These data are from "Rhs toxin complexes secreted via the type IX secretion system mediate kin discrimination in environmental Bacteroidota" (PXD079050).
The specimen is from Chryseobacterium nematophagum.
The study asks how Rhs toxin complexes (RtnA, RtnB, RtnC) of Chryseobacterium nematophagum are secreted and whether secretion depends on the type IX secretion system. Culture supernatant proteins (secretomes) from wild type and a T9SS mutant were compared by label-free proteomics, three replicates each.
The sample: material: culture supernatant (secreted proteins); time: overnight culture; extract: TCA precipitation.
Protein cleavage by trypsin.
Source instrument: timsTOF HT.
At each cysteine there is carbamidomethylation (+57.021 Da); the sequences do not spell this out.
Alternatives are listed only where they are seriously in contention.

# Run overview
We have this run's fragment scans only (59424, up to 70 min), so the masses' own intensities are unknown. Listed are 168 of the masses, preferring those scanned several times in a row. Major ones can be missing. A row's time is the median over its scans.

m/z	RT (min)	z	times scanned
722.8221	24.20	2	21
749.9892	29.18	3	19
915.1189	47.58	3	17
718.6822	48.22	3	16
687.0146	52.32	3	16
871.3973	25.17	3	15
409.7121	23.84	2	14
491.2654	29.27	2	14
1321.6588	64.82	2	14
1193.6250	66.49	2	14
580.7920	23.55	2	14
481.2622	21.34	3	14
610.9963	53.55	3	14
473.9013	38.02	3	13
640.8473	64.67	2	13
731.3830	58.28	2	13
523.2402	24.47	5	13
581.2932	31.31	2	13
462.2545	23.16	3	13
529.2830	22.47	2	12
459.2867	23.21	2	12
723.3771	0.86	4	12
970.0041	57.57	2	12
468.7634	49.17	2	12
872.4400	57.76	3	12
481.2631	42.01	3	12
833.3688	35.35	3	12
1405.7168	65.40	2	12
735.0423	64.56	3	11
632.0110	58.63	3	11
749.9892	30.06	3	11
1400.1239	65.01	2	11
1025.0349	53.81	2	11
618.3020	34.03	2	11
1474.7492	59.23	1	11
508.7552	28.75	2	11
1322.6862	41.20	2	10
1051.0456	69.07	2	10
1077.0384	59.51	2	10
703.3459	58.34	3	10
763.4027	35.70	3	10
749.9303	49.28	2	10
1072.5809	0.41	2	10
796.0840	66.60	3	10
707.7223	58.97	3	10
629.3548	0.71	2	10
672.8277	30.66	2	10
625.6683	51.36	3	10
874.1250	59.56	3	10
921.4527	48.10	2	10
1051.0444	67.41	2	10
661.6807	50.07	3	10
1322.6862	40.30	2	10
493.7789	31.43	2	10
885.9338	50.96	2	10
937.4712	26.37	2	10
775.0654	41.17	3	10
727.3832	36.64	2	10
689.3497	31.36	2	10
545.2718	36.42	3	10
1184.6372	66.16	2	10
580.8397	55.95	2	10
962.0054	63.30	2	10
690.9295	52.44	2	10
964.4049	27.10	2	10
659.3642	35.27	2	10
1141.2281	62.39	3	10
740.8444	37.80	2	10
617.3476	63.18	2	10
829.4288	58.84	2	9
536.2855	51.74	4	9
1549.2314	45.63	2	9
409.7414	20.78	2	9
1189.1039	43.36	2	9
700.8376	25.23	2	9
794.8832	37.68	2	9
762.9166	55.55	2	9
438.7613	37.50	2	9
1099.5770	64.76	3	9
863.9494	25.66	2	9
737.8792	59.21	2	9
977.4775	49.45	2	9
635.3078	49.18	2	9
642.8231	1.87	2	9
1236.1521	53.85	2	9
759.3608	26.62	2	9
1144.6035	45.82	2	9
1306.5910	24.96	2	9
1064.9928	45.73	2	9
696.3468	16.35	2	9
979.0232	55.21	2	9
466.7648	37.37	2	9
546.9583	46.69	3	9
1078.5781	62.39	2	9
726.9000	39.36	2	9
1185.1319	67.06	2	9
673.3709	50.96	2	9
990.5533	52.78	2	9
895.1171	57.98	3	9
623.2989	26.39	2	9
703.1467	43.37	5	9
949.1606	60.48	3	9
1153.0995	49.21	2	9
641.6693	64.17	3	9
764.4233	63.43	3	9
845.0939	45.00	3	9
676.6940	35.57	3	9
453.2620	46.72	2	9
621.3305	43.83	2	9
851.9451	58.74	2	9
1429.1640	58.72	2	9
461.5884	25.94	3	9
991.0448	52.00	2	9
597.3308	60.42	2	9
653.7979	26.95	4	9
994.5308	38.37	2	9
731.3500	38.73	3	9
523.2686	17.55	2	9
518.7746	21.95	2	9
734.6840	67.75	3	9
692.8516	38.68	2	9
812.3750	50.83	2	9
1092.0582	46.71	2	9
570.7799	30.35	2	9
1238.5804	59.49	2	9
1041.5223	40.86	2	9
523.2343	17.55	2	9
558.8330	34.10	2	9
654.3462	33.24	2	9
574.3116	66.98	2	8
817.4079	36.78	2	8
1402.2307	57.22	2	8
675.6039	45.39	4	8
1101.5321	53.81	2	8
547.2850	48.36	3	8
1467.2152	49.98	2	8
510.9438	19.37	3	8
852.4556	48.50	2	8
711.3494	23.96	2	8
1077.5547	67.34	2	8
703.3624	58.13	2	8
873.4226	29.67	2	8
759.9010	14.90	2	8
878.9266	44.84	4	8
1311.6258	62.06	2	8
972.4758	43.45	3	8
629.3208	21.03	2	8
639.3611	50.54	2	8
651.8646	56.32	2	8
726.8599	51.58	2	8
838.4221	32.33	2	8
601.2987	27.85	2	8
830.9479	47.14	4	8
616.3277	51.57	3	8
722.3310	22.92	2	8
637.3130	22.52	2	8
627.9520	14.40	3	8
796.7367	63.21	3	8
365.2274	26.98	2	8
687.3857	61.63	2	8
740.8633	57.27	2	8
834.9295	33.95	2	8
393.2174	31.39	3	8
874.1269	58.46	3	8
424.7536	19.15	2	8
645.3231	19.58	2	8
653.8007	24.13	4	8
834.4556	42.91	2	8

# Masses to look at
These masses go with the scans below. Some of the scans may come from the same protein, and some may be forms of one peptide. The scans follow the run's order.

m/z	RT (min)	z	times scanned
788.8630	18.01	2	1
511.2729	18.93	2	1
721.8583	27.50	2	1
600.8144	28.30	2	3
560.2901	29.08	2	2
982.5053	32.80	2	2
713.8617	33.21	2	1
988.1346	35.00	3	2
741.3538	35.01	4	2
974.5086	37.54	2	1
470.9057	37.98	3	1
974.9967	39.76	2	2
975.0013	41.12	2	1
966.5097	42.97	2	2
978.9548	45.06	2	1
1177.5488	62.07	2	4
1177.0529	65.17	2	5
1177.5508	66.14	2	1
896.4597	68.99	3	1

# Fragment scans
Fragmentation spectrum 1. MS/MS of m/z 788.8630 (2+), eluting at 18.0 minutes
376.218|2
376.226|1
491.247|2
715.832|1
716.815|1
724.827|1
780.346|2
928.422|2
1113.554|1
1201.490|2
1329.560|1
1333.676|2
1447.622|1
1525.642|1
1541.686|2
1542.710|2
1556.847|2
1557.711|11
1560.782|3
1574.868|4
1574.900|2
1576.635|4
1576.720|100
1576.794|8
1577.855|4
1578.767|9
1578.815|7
Marked peaks: [(376.22, "y4"), (491.25, "y5 +D"), (928.42, "y8 +NWH"), (1113.55, "y10 +GK"), (1201.49, "b11"), (1329.56, "b13 +AG"), (780.35, "precursor-NH3²⁺"), (1576.72, "precursor")]
Top hit: GGGEYGKNWHDAGTK (confidence 90%)
Source protein: prolyl oligopeptidase (D1632_01215, A0A3M7LGG9)

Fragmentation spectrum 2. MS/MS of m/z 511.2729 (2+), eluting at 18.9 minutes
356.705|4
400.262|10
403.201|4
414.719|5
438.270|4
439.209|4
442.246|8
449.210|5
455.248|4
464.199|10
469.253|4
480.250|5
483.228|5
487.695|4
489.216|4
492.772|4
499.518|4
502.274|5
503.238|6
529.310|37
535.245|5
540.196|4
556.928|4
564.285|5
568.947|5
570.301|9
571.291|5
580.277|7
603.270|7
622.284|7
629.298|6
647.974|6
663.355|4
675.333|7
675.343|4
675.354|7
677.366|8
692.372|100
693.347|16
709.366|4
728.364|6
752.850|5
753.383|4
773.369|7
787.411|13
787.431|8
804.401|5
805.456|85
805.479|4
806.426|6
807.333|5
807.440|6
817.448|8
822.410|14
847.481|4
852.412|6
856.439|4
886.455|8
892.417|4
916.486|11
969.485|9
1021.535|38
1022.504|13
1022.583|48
Marked peaks: [(400.26, "y3 +RPK"), (529.31, "y4 +Q(+0.98)"), (692.37, "y5 +Y"), (805.46, "y6 +L"), (675.34, "y5-NH3"), (916.49, "y7-H2O"), (502.27, "precursor-H2O²⁺"), (1021.54, "precursor")]
Top hit: SELYQ(+0.98)RPK (confidence 80%)
Source protein: prolyl oligopeptidase (D1632_01215, A0A3M7LGG9), if the peptide is right

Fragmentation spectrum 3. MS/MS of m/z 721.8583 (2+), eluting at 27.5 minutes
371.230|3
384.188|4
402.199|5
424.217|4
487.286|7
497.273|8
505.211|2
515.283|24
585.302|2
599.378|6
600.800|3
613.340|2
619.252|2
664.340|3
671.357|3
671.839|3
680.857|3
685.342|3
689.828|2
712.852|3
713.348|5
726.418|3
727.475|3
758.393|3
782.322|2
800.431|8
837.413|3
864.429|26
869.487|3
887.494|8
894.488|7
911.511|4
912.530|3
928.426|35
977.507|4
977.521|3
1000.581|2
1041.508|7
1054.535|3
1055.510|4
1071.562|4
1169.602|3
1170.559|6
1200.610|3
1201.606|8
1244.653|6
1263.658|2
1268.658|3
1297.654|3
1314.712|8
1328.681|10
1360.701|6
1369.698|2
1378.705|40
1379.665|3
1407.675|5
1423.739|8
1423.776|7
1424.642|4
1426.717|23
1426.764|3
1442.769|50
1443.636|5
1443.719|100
Marked peaks: [(424.22, "y3 +NYK"), (928.43, "y7"), (1041.51, "y8 +I"), (1169.60, "y9 +K"), (585.30, "y9²⁺"), (664.34, "y11²⁺ +GT"), (402.20, "b4"), (515.28, "b5 +I"), (864.43, "y7-CH4SO"), (977.51, "y8-CH4SO"), (384.19, "b4-H2O"), (497.27, "b5-H2O"), (487.29, "a5"), (712.85, "precursor-H2O²⁺"), (713.35, "precursor-NH3²⁺")]
Top hit: DGTKIPM(+15.99)M(+15.99)INYK (confidence 90%)
Source protein: prolyl oligopeptidase (D1632_01215, A0A3M7LGG9)

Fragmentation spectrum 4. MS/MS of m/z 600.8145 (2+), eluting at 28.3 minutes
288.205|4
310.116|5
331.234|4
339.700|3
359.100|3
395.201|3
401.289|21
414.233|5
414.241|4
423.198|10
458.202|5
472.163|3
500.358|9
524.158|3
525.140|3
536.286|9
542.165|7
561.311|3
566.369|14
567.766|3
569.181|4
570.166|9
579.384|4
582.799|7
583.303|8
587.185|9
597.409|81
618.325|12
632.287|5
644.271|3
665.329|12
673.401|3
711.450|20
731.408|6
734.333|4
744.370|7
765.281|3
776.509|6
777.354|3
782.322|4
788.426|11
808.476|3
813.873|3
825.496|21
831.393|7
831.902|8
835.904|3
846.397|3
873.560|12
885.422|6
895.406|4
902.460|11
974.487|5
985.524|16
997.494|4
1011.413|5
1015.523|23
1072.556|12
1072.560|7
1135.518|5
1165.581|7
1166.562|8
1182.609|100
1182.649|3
Marked peaks: [(288.21, "y2 +LR"), (401.29, "y3 +L"), (500.36, "y4 +V"), (597.41, "y5 +P"), (711.45, "y6 +N"), (825.50, "y7 +N"), (985.52, "y8 +C"), (1072.56, "y9 +S"), (808.48, "y7-NH3"), (359.10, "b3-NH3"), (472.16, "b4-H2O"), (587.19, "b5-NH3"), (782.32, "b7-H2O"), (895.41, "b8-H2O")]
Top hit: QSCNNPVLLR (confidence 99%)
Source protein: prolyl oligopeptidase (D1632_01215, A0A3M7LGG9)

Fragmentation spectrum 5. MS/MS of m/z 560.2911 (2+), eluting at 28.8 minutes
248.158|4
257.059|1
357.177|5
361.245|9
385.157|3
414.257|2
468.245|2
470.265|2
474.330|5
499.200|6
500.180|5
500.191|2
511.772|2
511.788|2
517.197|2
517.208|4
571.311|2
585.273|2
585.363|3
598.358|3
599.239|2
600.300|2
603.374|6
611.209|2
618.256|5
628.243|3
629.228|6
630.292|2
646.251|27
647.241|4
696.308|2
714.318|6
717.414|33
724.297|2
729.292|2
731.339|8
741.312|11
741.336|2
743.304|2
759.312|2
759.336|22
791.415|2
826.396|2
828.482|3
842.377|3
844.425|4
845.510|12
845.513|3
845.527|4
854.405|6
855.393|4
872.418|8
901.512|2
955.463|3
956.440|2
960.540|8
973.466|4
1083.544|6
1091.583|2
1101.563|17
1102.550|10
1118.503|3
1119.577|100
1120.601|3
Marked peaks: no ion series assigned
Top hit: not identified

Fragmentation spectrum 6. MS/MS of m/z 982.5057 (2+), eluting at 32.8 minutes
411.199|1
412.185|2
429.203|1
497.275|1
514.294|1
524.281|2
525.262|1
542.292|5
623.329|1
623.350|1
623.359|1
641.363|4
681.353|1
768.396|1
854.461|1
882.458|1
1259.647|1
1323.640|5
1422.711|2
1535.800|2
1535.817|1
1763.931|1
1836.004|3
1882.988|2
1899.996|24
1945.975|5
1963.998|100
Marked peaks: [(1323.64, "y12"), (1422.71, "y13 +V"), (1535.80, "y14 +L"), (768.40, "y14²⁺"), (429.20, "b5"), (542.29, "b6 +L"), (641.36, "b7 +V"), (1259.65, "y12-CH4SO"), (411.20, "b5-H2O"), (412.19, "b5-NH3"), (524.28, "b6-H2O"), (525.26, "b6-NH3"), (623.35, "b7-H2O"), (681.35, "b8-NH3"), (1964.00, "precursor")]
Top hit: SNGGLLVGATM(+15.99)TM(+15.99)RPDLAK (confidence 60%)
Source protein: prolyl oligopeptidase (D1632_01215, A0A3M7LGG9), if the peptide is right

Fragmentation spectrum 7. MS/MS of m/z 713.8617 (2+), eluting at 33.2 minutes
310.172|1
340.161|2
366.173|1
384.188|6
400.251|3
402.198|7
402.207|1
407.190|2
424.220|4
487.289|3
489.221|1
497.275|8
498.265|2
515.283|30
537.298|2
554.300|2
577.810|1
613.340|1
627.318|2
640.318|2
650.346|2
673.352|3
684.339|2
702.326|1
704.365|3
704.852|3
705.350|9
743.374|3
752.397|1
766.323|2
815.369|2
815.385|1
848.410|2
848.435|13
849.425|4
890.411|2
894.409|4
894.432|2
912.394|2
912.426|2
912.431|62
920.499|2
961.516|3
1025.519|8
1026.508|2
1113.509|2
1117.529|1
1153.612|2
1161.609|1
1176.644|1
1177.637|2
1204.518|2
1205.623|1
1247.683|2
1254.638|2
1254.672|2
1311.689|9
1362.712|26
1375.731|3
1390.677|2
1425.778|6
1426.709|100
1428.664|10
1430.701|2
Relative to scan 3, this peptide measures about 15.99 Da lighter. Recurring here: scan 3's b4, b5 and y3. Shifted by that mass: scan 3's y7 to 912.43, y8 to 1025.52, y9 to 1153.61.
Marked peaks: [(310.17, "y2 +YK"), (424.22, "y3 +N"), (537.30, "y4 +I"), (684.34, "y5 +M(+15.99)"), (815.39, "y6 +M"), (912.43, "y7 +P"), (1025.52, "y8 +I"), (1153.61, "y9 +K"), (1254.67, "y10 +T"), (1311.69, "y11 +G"), (402.20, "b4"), (515.28, "b5 +I"), (743.37, "b7 +PM"), (890.41, "b8 +M(+15.99)"), (1117.53, "b10 +IN"), (407.19, "y3-NH3"), (848.44, "y7-CH4SO"), (961.52, "y8-CH4SO"), (1247.68, "y11-CH4SO"), (384.19, "b4-H2O"), (497.28, "b5-H2O"), (498.27, "b5-NH3"), (487.29, "a5"), (704.85, "precursor-H2O²⁺"), (705.35, "precursor-NH3²⁺"), (1426.71, "precursor"), (489.22, "internal-IPMM(+15.99)"), (766.32, "internal-PMM(+15.99)INY")]
Top hit: DGTKIPMM(+15.99)INYK (confidence 98%)
Source protein: prolyl oligopeptidase (D1632_01215, A0A3M7LGG9)

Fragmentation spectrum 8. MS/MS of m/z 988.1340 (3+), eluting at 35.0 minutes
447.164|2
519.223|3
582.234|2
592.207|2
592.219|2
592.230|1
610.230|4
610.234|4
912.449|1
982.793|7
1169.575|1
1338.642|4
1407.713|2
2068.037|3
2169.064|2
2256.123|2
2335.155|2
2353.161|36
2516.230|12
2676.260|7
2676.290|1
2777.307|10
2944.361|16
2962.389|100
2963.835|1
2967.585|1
Marked peaks: [(1407.71, "y12"), (912.45, "y16²⁺"), (2068.04, "y18 +MI"), (2169.06, "y19 +T"), (2256.12, "y20 +S"), (2353.16, "y21 +P"), (2516.23, "y22 +Y"), (2676.26, "y23 +C"), (1338.64, "y23²⁺"), (2777.31, "y24 +T"), (447.16, "b4"), (610.23, "b5 +Y"), (2335.16, "y21-H2O"), (592.22, "b5-H2O"), (582.23, "a5"), (2962.39, "precursor")]
Top hit: ANTCYPSTMIITSDHDDRVVPAHSFK (confidence 90%)
Source protein: prolyl oligopeptidase (D1632_01215, A0A3M7LGG9)

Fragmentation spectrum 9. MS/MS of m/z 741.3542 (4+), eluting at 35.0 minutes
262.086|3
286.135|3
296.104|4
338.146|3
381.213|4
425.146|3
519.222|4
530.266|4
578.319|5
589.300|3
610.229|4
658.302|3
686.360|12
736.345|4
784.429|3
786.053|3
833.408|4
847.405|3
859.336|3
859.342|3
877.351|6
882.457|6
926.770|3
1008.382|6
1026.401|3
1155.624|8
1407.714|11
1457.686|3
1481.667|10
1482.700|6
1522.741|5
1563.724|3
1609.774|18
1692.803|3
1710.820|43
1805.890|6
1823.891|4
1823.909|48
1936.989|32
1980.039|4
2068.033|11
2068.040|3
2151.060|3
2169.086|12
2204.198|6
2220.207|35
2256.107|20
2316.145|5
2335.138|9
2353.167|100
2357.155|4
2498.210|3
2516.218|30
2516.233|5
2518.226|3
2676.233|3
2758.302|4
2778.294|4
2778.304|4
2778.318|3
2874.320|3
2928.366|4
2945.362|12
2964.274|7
Same neutral mass as scan 8, in a different charge state and at about the same time. Shared peaks include scan 8's b5, y12, y18, y19, y20, y21, y22 and y23.
Marked peaks: [(381.21, "y3 +SFK"), (686.36, "y6 +PAH"), (1155.62, "y10"), (578.32, "y10²⁺"), (1407.71, "y12 +HD"), (1522.74, "y13 +D"), (1609.77, "y14 +S"), (1710.82, "y15 +T"), (1823.91, "y16 +I"), (1936.99, "y17 +I"), (2068.03, "y18 +M"), (2169.09, "y19 +T"), (2256.11, "y20 +S"), (2353.17, "y21 +P"), (2516.22, "y22 +Y"), (2676.23, "y23 +C"), (610.23, "b5"), (1026.40, "b9"), (1692.80, "y15-H2O"), (847.41, "y15-NH3²⁺"), (1805.89, "y16-H2O"), (2151.06, "y19-H2O"), (2335.14, "y21-H2O"), (2498.21, "y22-H2O"), (2874.32, "y25-NH3"), (877.35, "b8-H2O"), (1008.38, "b9-H2O"), (262.09, "internal-TC"), (425.15, "internal-TCY"), (530.27, "internal-PSTMI")]
Top hit: ANTCYPSTMIITSDHDDRVVPAHSFK (confidence 99%)
Source protein: prolyl oligopeptidase (D1632_01215, A0A3M7LGG9)

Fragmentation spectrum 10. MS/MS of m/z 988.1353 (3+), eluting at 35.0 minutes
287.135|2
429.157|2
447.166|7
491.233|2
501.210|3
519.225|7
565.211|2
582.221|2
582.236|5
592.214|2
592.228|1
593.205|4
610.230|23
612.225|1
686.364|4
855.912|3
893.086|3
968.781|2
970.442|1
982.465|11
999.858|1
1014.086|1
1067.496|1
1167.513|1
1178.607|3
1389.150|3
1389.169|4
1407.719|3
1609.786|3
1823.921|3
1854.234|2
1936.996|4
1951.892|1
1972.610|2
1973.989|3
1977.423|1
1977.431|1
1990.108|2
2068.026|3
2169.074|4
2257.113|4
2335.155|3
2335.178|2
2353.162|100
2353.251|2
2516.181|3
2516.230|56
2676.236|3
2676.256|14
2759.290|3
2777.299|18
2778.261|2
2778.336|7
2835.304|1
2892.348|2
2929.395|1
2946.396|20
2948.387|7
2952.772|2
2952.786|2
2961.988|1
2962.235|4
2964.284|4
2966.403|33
The same neutral mass as scan 9, in a different charge state and at about the same time. Recurring here: that scan's y14, y16, y17, y18, y19, y21, y22 and y23.
Marked peaks: [(686.36, "y6"), (1407.72, "y12"), (1609.79, "y14 +SD"), (855.91, "y15²⁺ +T"), (1823.92, "y16 +I"), (1937.00, "y17 +I"), (2068.03, "y18 +M"), (2169.07, "y19 +T"), (2353.16, "y21 +PS"), (2516.23, "y22 +Y"), (2676.26, "y23 +C"), (2777.30, "y24 +T"), (1389.15, "y24²⁺"), (287.14, "b3 +ANT"), (447.17, "b4 +C"), (610.23, "b5 +Y"), (2335.16, "y21-H2O"), (2759.29, "y24-H2O"), (429.16, "b4-H2O"), (592.21, "b5-H2O"), (593.21, "b5-NH3"), (582.24, "a5"), (982.47, "precursor-NH3³⁺")]
Top hit: ANTCYPSTMIITSDHDDRVVPAHSFK (confidence 90%)
Source protein: prolyl oligopeptidase (D1632_01215, A0A3M7LGG9)

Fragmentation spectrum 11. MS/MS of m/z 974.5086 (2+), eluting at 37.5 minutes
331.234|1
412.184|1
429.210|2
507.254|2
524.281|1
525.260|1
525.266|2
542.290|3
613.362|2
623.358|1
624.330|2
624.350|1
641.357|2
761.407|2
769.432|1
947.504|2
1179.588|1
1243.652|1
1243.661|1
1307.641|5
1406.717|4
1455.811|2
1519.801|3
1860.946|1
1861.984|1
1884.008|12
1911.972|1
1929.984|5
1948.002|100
Marked peaks: [(331.23, "y3 +LAK"), (947.50, "y8"), (1179.59, "y10 +TM"), (1307.64, "y12 +GA"), (1406.72, "y13 +V"), (1519.80, "y14 +L"), (1860.95, "y18"), (429.21, "b5"), (542.29, "b6 +L"), (641.36, "b7 +V"), (769.43, "b9 +GA"), (1243.65, "y12-CH4SO"), (412.18, "b5-NH3"), (524.28, "b6-H2O"), (525.27, "b6-NH3"), (623.36, "b7-H2O"), (624.33, "b7-NH3"), (1948.00, "precursor")]
Top hit: SNGGLLVGATMTM(+15.99)RPDLAK (confidence 85%); SNGGLLVGATM(+15.99)TMRPDLAK (confidence 5%)
Source protein: prolyl oligopeptidase (D1632_01215, A0A3M7LGG9)

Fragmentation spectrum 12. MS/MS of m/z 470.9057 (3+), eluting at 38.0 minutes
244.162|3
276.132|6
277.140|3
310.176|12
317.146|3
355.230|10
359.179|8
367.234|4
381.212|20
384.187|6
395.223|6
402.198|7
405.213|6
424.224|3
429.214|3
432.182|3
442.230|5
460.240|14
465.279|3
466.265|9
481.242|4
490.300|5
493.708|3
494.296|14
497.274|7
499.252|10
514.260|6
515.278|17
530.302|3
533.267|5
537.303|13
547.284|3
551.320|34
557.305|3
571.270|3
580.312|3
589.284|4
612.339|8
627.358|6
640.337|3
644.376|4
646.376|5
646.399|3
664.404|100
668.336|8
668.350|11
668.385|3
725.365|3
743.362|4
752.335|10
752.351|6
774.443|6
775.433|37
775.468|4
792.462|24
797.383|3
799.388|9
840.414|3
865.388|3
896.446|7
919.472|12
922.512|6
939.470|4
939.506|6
Compared with scan 7, the neutral mass is about 16.01 Da lighter. Shared peaks include that scan's b4, b5, b7, y2, y3 and y4. Shifted by that mass: scan 7's y6 to 799.39.
Marked peaks: [(310.18, "y2 +YK"), (424.22, "y3 +N"), (537.30, "y4 +I"), (668.35, "y5 +M"), (799.39, "y6 +M"), (896.45, "y7 +P"), (402.20, "b4"), (515.28, "b5 +I"), (612.34, "b6 +P"), (743.36, "b7 +M"), (384.19, "b4-H2O"), (497.27, "b5-H2O"), (725.37, "b7-H2O")]
Top hit: DGTKIPMMINYK (confidence 90%)
Source protein: prolyl oligopeptidase (D1632_01215, A0A3M7LGG9)

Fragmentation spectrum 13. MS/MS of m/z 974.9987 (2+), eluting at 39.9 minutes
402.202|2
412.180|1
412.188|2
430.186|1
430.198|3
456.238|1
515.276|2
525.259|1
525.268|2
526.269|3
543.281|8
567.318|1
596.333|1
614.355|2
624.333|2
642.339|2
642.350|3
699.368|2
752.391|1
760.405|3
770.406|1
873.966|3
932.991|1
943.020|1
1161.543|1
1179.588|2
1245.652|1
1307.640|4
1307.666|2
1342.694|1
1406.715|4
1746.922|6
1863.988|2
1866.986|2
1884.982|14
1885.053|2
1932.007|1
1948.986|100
Marked peaks: [(1179.59, "y10"), (1307.64, "y12 +GA"), (1406.72, "y13 +V"), (760.41, "y14²⁺ +L"), (1746.92, "y17 +GGL"), (873.97, "y17²⁺"), (430.20, "b5"), (543.28, "b6 +L"), (642.35, "b7 +V"), (699.37, "b8 +G"), (770.41, "b9 +A"), (412.18, "b5-H2O"), (525.27, "b6-H2O"), (624.33, "b7-H2O"), (752.39, "b9-H2O"), (402.20, "a5"), (614.36, "a7"), (1948.99, "precursor")]
Top hit: SN(+0.98)GGLLVGATMTM(+15.99)RPDLAK (confidence 45%); SN(+0.98)GGLLVGATM(+15.99)TMRPDLAK (confidence 45%)
Source protein: prolyl oligopeptidase (D1632_01215, A0A3M7LGG9)

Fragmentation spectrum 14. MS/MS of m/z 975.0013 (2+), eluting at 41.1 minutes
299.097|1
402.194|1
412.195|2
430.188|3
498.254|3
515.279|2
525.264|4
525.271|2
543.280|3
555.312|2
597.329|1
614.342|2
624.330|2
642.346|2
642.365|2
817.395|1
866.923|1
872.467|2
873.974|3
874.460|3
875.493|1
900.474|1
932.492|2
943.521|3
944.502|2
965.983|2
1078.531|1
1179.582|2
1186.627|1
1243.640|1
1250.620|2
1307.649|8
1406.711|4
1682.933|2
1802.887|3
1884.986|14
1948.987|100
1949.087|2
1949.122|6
Marked peaks: [(1078.53, "y9"), (1179.58, "y10 +T"), (1250.62, "y11 +A"), (1307.65, "y12 +G"), (1406.71, "y13 +V"), (873.97, "y17²⁺"), (430.19, "b5"), (543.28, "b6 +L"), (642.35, "b7 +V"), (1802.89, "b18"), (1186.63, "y11-CH4SO"), (1243.64, "y12-CH4SO"), (1682.93, "y17-CH4SO"), (299.10, "b4-H2O"), (525.26, "b6-H2O"), (624.33, "b7-H2O"), (515.28, "a6"), (965.98, "precursor-H2O²⁺"), (1948.99, "precursor")]
Top hit: SN(+0.98)GGLLVGATMTM(+15.99)RPDLAK (confidence 45%); SN(+0.98)GGLLVGATM(+15.99)TMRPDLAK (confidence 35%)
Source protein: prolyl oligopeptidase (D1632_01215, A0A3M7LGG9), if the peptide is right

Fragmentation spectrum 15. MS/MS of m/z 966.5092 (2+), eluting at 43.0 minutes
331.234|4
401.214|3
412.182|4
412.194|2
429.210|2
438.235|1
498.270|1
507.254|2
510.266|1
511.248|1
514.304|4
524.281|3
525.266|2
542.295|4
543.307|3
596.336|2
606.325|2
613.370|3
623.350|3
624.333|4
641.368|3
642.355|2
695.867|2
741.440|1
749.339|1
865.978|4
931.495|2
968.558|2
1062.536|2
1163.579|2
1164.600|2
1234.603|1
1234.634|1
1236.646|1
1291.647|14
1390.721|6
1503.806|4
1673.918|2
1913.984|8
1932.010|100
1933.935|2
Against scan 11, this peptide measures about 16.00 Da lighter. Recurring here: scan 11's b5, b6, b7 and y3. Shifted by that mass: scan 11's y8 to 931.50, y10 to 1163.58, y12 to 1291.65, y13 to 1390.72, y14 to 1503.81.
Marked peaks: [(331.23, "y3 +LAK"), (543.31, "y5 +PD"), (931.50, "y8 +TMR"), (1062.54, "y9 +M"), (1163.58, "y10 +T"), (1234.63, "y11 +A"), (1291.65, "y12 +G"), (1390.72, "y13 +V"), (695.87, "y13²⁺"), (1503.81, "y14 +L"), (1673.92, "y16 +GL"), (865.98, "y17²⁺ +G"), (429.21, "b5"), (542.30, "b6 +L"), (641.37, "b7 +V"), (412.18, "b5-NH3"), (524.28, "b6-H2O"), (525.27, "b6-NH3"), (623.35, "b7-H2O"), (624.33, "b7-NH3"), (401.21, "a5"), (613.37, "a7"), (1932.01, "precursor")]
Top hit: SNGGLLVGATMTMRPDLAK (confidence 99%)
Source protein: prolyl oligopeptidase (D1632_01215, A0A3M7LGG9)

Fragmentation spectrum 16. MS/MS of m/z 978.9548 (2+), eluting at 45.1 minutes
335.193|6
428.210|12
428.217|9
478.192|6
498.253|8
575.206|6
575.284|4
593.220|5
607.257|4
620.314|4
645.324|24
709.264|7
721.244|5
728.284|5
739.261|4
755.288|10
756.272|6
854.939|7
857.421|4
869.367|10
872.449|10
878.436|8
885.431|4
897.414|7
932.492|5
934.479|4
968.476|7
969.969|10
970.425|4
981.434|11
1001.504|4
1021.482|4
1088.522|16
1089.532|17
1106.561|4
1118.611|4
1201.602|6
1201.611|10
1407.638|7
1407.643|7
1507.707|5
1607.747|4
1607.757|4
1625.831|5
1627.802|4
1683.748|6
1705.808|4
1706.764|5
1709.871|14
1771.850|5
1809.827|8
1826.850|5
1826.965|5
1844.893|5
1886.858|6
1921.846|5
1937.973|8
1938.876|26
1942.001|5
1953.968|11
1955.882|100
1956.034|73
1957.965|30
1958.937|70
Marked peaks: [(335.19, "y3 +TSK"), (498.25, "y4 +Y"), (645.32, "y5 +F"), (872.45, "y7 +QV"), (1001.50, "y8 +E"), (1088.52, "y9 +S"), (1201.61, "y10 +I"), (1809.83, "y15"), (478.19, "b4"), (593.22, "b5 +D"), (756.27, "b6 +Y"), (869.37, "b7 +I"), (575.21, "b5-H2O"), (739.26, "b6-NH3"), (728.28, "a6"), (970.43, "precursor-NH3²⁺"), (1089.53, "y9+i")]
Top hit: FNTDDYISEQVFYTSK (confidence 99%)
Source protein: prolyl oligopeptidase (D1632_01215, A0A3M7LGG9)

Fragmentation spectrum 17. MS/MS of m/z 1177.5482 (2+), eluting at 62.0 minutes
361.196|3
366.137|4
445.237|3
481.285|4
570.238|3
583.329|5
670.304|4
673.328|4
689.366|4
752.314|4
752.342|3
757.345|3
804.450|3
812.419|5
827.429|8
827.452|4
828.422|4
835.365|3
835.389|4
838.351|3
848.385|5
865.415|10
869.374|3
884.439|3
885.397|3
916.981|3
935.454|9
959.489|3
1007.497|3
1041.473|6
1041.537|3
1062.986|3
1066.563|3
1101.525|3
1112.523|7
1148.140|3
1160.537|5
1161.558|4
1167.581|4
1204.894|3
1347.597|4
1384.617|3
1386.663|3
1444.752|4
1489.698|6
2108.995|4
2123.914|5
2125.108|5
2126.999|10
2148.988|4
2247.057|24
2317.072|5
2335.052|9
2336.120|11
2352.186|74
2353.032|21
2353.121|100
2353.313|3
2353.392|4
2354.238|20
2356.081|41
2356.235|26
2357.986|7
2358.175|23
Marked peaks: no ion series assigned
Top hit: unidentified

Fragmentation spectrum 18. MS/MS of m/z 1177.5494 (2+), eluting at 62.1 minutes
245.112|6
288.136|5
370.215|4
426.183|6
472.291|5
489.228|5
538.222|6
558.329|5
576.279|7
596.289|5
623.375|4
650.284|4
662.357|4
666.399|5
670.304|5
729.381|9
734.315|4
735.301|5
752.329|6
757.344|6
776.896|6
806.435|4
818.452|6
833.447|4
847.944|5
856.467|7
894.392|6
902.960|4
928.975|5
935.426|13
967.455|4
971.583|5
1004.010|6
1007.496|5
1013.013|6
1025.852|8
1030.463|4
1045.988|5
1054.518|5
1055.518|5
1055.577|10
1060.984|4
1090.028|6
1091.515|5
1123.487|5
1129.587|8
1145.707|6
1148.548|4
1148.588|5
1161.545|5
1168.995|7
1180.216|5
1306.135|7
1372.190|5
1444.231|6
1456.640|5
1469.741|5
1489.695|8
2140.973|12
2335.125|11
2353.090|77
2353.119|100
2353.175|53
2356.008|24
Marked peaks: [(670.30, "y6"), (757.34, "y7 +S"), (1161.55, "y10 +YLQ"), (1489.70, "y14"), (2140.97, "y19"), (752.33, "b6"), (1007.50, "b9 +IAA"), (734.32, "b6-H2O"), (735.30, "b6-NH3")]
Top hit: NVFEDFIAAGEYLQSN(+0.98)GYTSK (confidence 45%)
Source protein: prolyl oligopeptidase (D1632_01215, A0A3M7LGG9), if the peptide is right

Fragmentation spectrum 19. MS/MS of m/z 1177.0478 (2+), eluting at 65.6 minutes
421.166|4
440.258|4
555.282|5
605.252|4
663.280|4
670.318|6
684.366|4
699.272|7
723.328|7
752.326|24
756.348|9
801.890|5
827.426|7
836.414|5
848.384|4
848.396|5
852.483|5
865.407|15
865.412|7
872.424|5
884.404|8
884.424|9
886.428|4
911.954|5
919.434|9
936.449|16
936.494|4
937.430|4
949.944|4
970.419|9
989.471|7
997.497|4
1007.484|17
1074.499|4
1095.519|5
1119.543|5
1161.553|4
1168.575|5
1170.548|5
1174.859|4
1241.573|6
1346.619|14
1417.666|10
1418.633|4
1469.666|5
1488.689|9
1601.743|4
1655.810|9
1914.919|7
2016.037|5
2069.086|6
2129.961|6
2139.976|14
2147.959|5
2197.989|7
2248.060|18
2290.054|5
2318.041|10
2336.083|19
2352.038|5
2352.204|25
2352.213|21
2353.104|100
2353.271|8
Marked peaks: [(555.28, "y5"), (756.35, "y7 +SN"), (884.40, "y8 +Q"), (997.50, "y9 +L"), (1346.62, "y12 +GEY"), (1417.67, "y13 +A"), (1488.69, "y14 +A"), (2139.98, "y19"), (605.25, "b5"), (752.33, "b6 +F"), (865.41, "b7 +I"), (936.45, "b8 +A"), (1007.48, "b9 +A"), (1469.67, "b13"), (848.38, "b7-NH3"), (919.43, "b8-NH3"), (989.47, "b9-H2O"), (2353.10, "precursor")]
Top hit: NVFEDFIAAGEYLQSNGYTSK (confidence 99%)
Source protein: prolyl oligopeptidase (D1632_01215, A0A3M7LGG9)

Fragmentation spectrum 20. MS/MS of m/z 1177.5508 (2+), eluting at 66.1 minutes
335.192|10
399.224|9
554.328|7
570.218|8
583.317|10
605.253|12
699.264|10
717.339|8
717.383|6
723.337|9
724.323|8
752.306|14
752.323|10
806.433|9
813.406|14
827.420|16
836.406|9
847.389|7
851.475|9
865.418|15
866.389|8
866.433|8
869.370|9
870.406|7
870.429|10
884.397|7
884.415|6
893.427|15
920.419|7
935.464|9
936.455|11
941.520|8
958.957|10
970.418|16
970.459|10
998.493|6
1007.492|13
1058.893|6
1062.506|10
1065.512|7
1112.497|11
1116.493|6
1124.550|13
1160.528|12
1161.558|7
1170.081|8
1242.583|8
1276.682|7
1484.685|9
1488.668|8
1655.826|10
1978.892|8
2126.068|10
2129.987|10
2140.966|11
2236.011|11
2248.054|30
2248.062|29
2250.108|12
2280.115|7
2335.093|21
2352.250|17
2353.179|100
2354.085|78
Against scan 19, the neutral mass is about 1.01 Da heavier. Recurring here: scan 19's b5, b6, b7, b8 and b9. Moved by the same mass: scan 19's y9 to 998.49, y19 to 2140.97.
Marked peaks: [(335.19, "y3 +TSK"), (998.49, "y9"), (1161.56, "y10 +Y"), (2140.97, "y19"), (605.25, "b5"), (752.32, "b6 +F"), (865.42, "b7 +I"), (936.46, "b8 +A"), (1007.49, "b9 +A"), (866.43, "y16-H2O²⁺"), (847.39, "b7-H2O")]
Top hit: NVFEDFIAAGEYLQSN(+0.98)GYTSK (confidence 60%); NVFEDFIAAGEYLQ(+0.98)SNGYTSK (confidence 15%)
Source protein: prolyl oligopeptidase (D1632_01215, A0A3M7LGG9), if the peptide is right

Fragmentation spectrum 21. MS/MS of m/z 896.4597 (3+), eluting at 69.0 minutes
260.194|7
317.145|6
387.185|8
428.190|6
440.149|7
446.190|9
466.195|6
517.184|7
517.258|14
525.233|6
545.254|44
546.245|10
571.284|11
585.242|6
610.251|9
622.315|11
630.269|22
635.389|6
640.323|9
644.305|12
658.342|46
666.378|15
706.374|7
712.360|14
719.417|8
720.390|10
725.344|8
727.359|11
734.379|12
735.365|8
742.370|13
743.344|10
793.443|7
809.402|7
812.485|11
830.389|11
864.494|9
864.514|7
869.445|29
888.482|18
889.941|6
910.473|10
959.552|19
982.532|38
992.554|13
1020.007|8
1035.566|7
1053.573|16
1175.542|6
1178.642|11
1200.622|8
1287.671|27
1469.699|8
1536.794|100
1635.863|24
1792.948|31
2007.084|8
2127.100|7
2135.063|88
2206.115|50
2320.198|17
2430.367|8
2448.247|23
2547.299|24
Marked peaks: [(260.19, "y2 +KI"), (706.37, "y6"), (869.45, "y7 +Y"), (982.53, "y8 +L"), (1053.57, "y9 +A"), (1200.62, "y10 +F"), (1287.67, "y11 +S"), (446.19, "b4"), (545.25, "b5 +V"), (658.34, "b6 +I"), (1035.57, "y9-H2O"), (640.32, "b6-H2O"), (727.36, "b7-H2O"), (1469.70, "b14-H2O"), (440.15, "internal-YEM(+15.99)")]
Top hit: STEQVISENADLISFALYEM(+15.99)GIKI (confidence 90%)
Source protein: prolyl oligopeptidase (D1632_01215, A0A3M7LGG9)
Probable co-eluting peptide: VVVLADYGAFVEIAPGVEGLIHVSEMSWSTHLR (4+), giving b9 888.48, y19 2135.06, y20 2206.12, y22 2448.25, y23 2547.30

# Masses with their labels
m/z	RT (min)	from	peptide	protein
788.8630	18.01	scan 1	GGGEYGKNWHDAGTK	prolyl oligopeptidase (A0A3M7LGG9)
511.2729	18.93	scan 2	SELYQ(+0.98)RPK (uncertain)	prolyl oligopeptidase (A0A3M7LGG9), if the peptide is right
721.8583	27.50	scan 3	DGTKIPM(+15.99)M(+15.99)INYK	prolyl oligopeptidase (A0A3M7LGG9)
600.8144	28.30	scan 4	QSCNNPVLLR	prolyl oligopeptidase (A0A3M7LGG9)
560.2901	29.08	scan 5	no label	-
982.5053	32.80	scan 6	SNGGLLVGATM(+15.99)TM(+15.99)RPDLAK (uncertain)	prolyl oligopeptidase (A0A3M7LGG9), if the peptide is right
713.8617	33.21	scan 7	DGTKIPMM(+15.99)INYK	prolyl oligopeptidase (A0A3M7LGG9)
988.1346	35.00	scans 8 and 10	ANTCYPSTMIITSDHDDRVVPAHSFK	prolyl oligopeptidase (A0A3M7LGG9)
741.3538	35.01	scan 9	ANTCYPSTMIITSDHDDRVVPAHSFK	prolyl oligopeptidase (A0A3M7LGG9)
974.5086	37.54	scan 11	SNGGLLVGATMTM(+15.99)RPDLAK (site uncertain)	prolyl oligopeptidase (A0A3M7LGG9)
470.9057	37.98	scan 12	DGTKIPMMINYK	prolyl oligopeptidase (A0A3M7LGG9)
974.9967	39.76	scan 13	SN(+0.98)GGLLVGATMTM(+15.99)RPDLAK (site uncertain)	prolyl oligopeptidase (A0A3M7LGG9)
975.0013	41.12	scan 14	SN(+0.98)GGLLVGATMTM(+15.99)RPDLAK (only a guess)	prolyl oligopeptidase (A0A3M7LGG9), if the peptide is right
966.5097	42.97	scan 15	SNGGLLVGATMTMRPDLAK	prolyl oligopeptidase (A0A3M7LGG9)
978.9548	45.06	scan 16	FNTDDYISEQVFYTSK	prolyl oligopeptidase (A0A3M7LGG9)
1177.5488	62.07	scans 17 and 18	NVFEDFIAAGEYLQSN(+0.98)GYTSK (only a guess)	prolyl oligopeptidase (A0A3M7LGG9), if the peptide is right
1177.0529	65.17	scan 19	NVFEDFIAAGEYLQSNGYTSK	prolyl oligopeptidase (A0A3M7LGG9)
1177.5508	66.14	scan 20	NVFEDFIAAGEYLQSN(+0.98)GYTSK (uncertain)	prolyl oligopeptidase (A0A3M7LGG9), if the peptide is right
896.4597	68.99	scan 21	STEQVISENADLISFALYEM(+15.99)GIKI	prolyl oligopeptidase (A0A3M7LGG9)

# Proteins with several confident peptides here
- Scans 1, 3, 4, 7, 8, 9, 10, 11, 12, 13, 15, 16, 19 and 21: 8 peptides of prolyl oligopeptidase (D1632_01215, A0A3M7LGG9). These scans cover residues 431-458, 506-520, 525-545, 554-572, 623-648, 657-666 and 678-701 of its 701 residues. Scans 2, 6, 14, 18 and 20 may belong here too.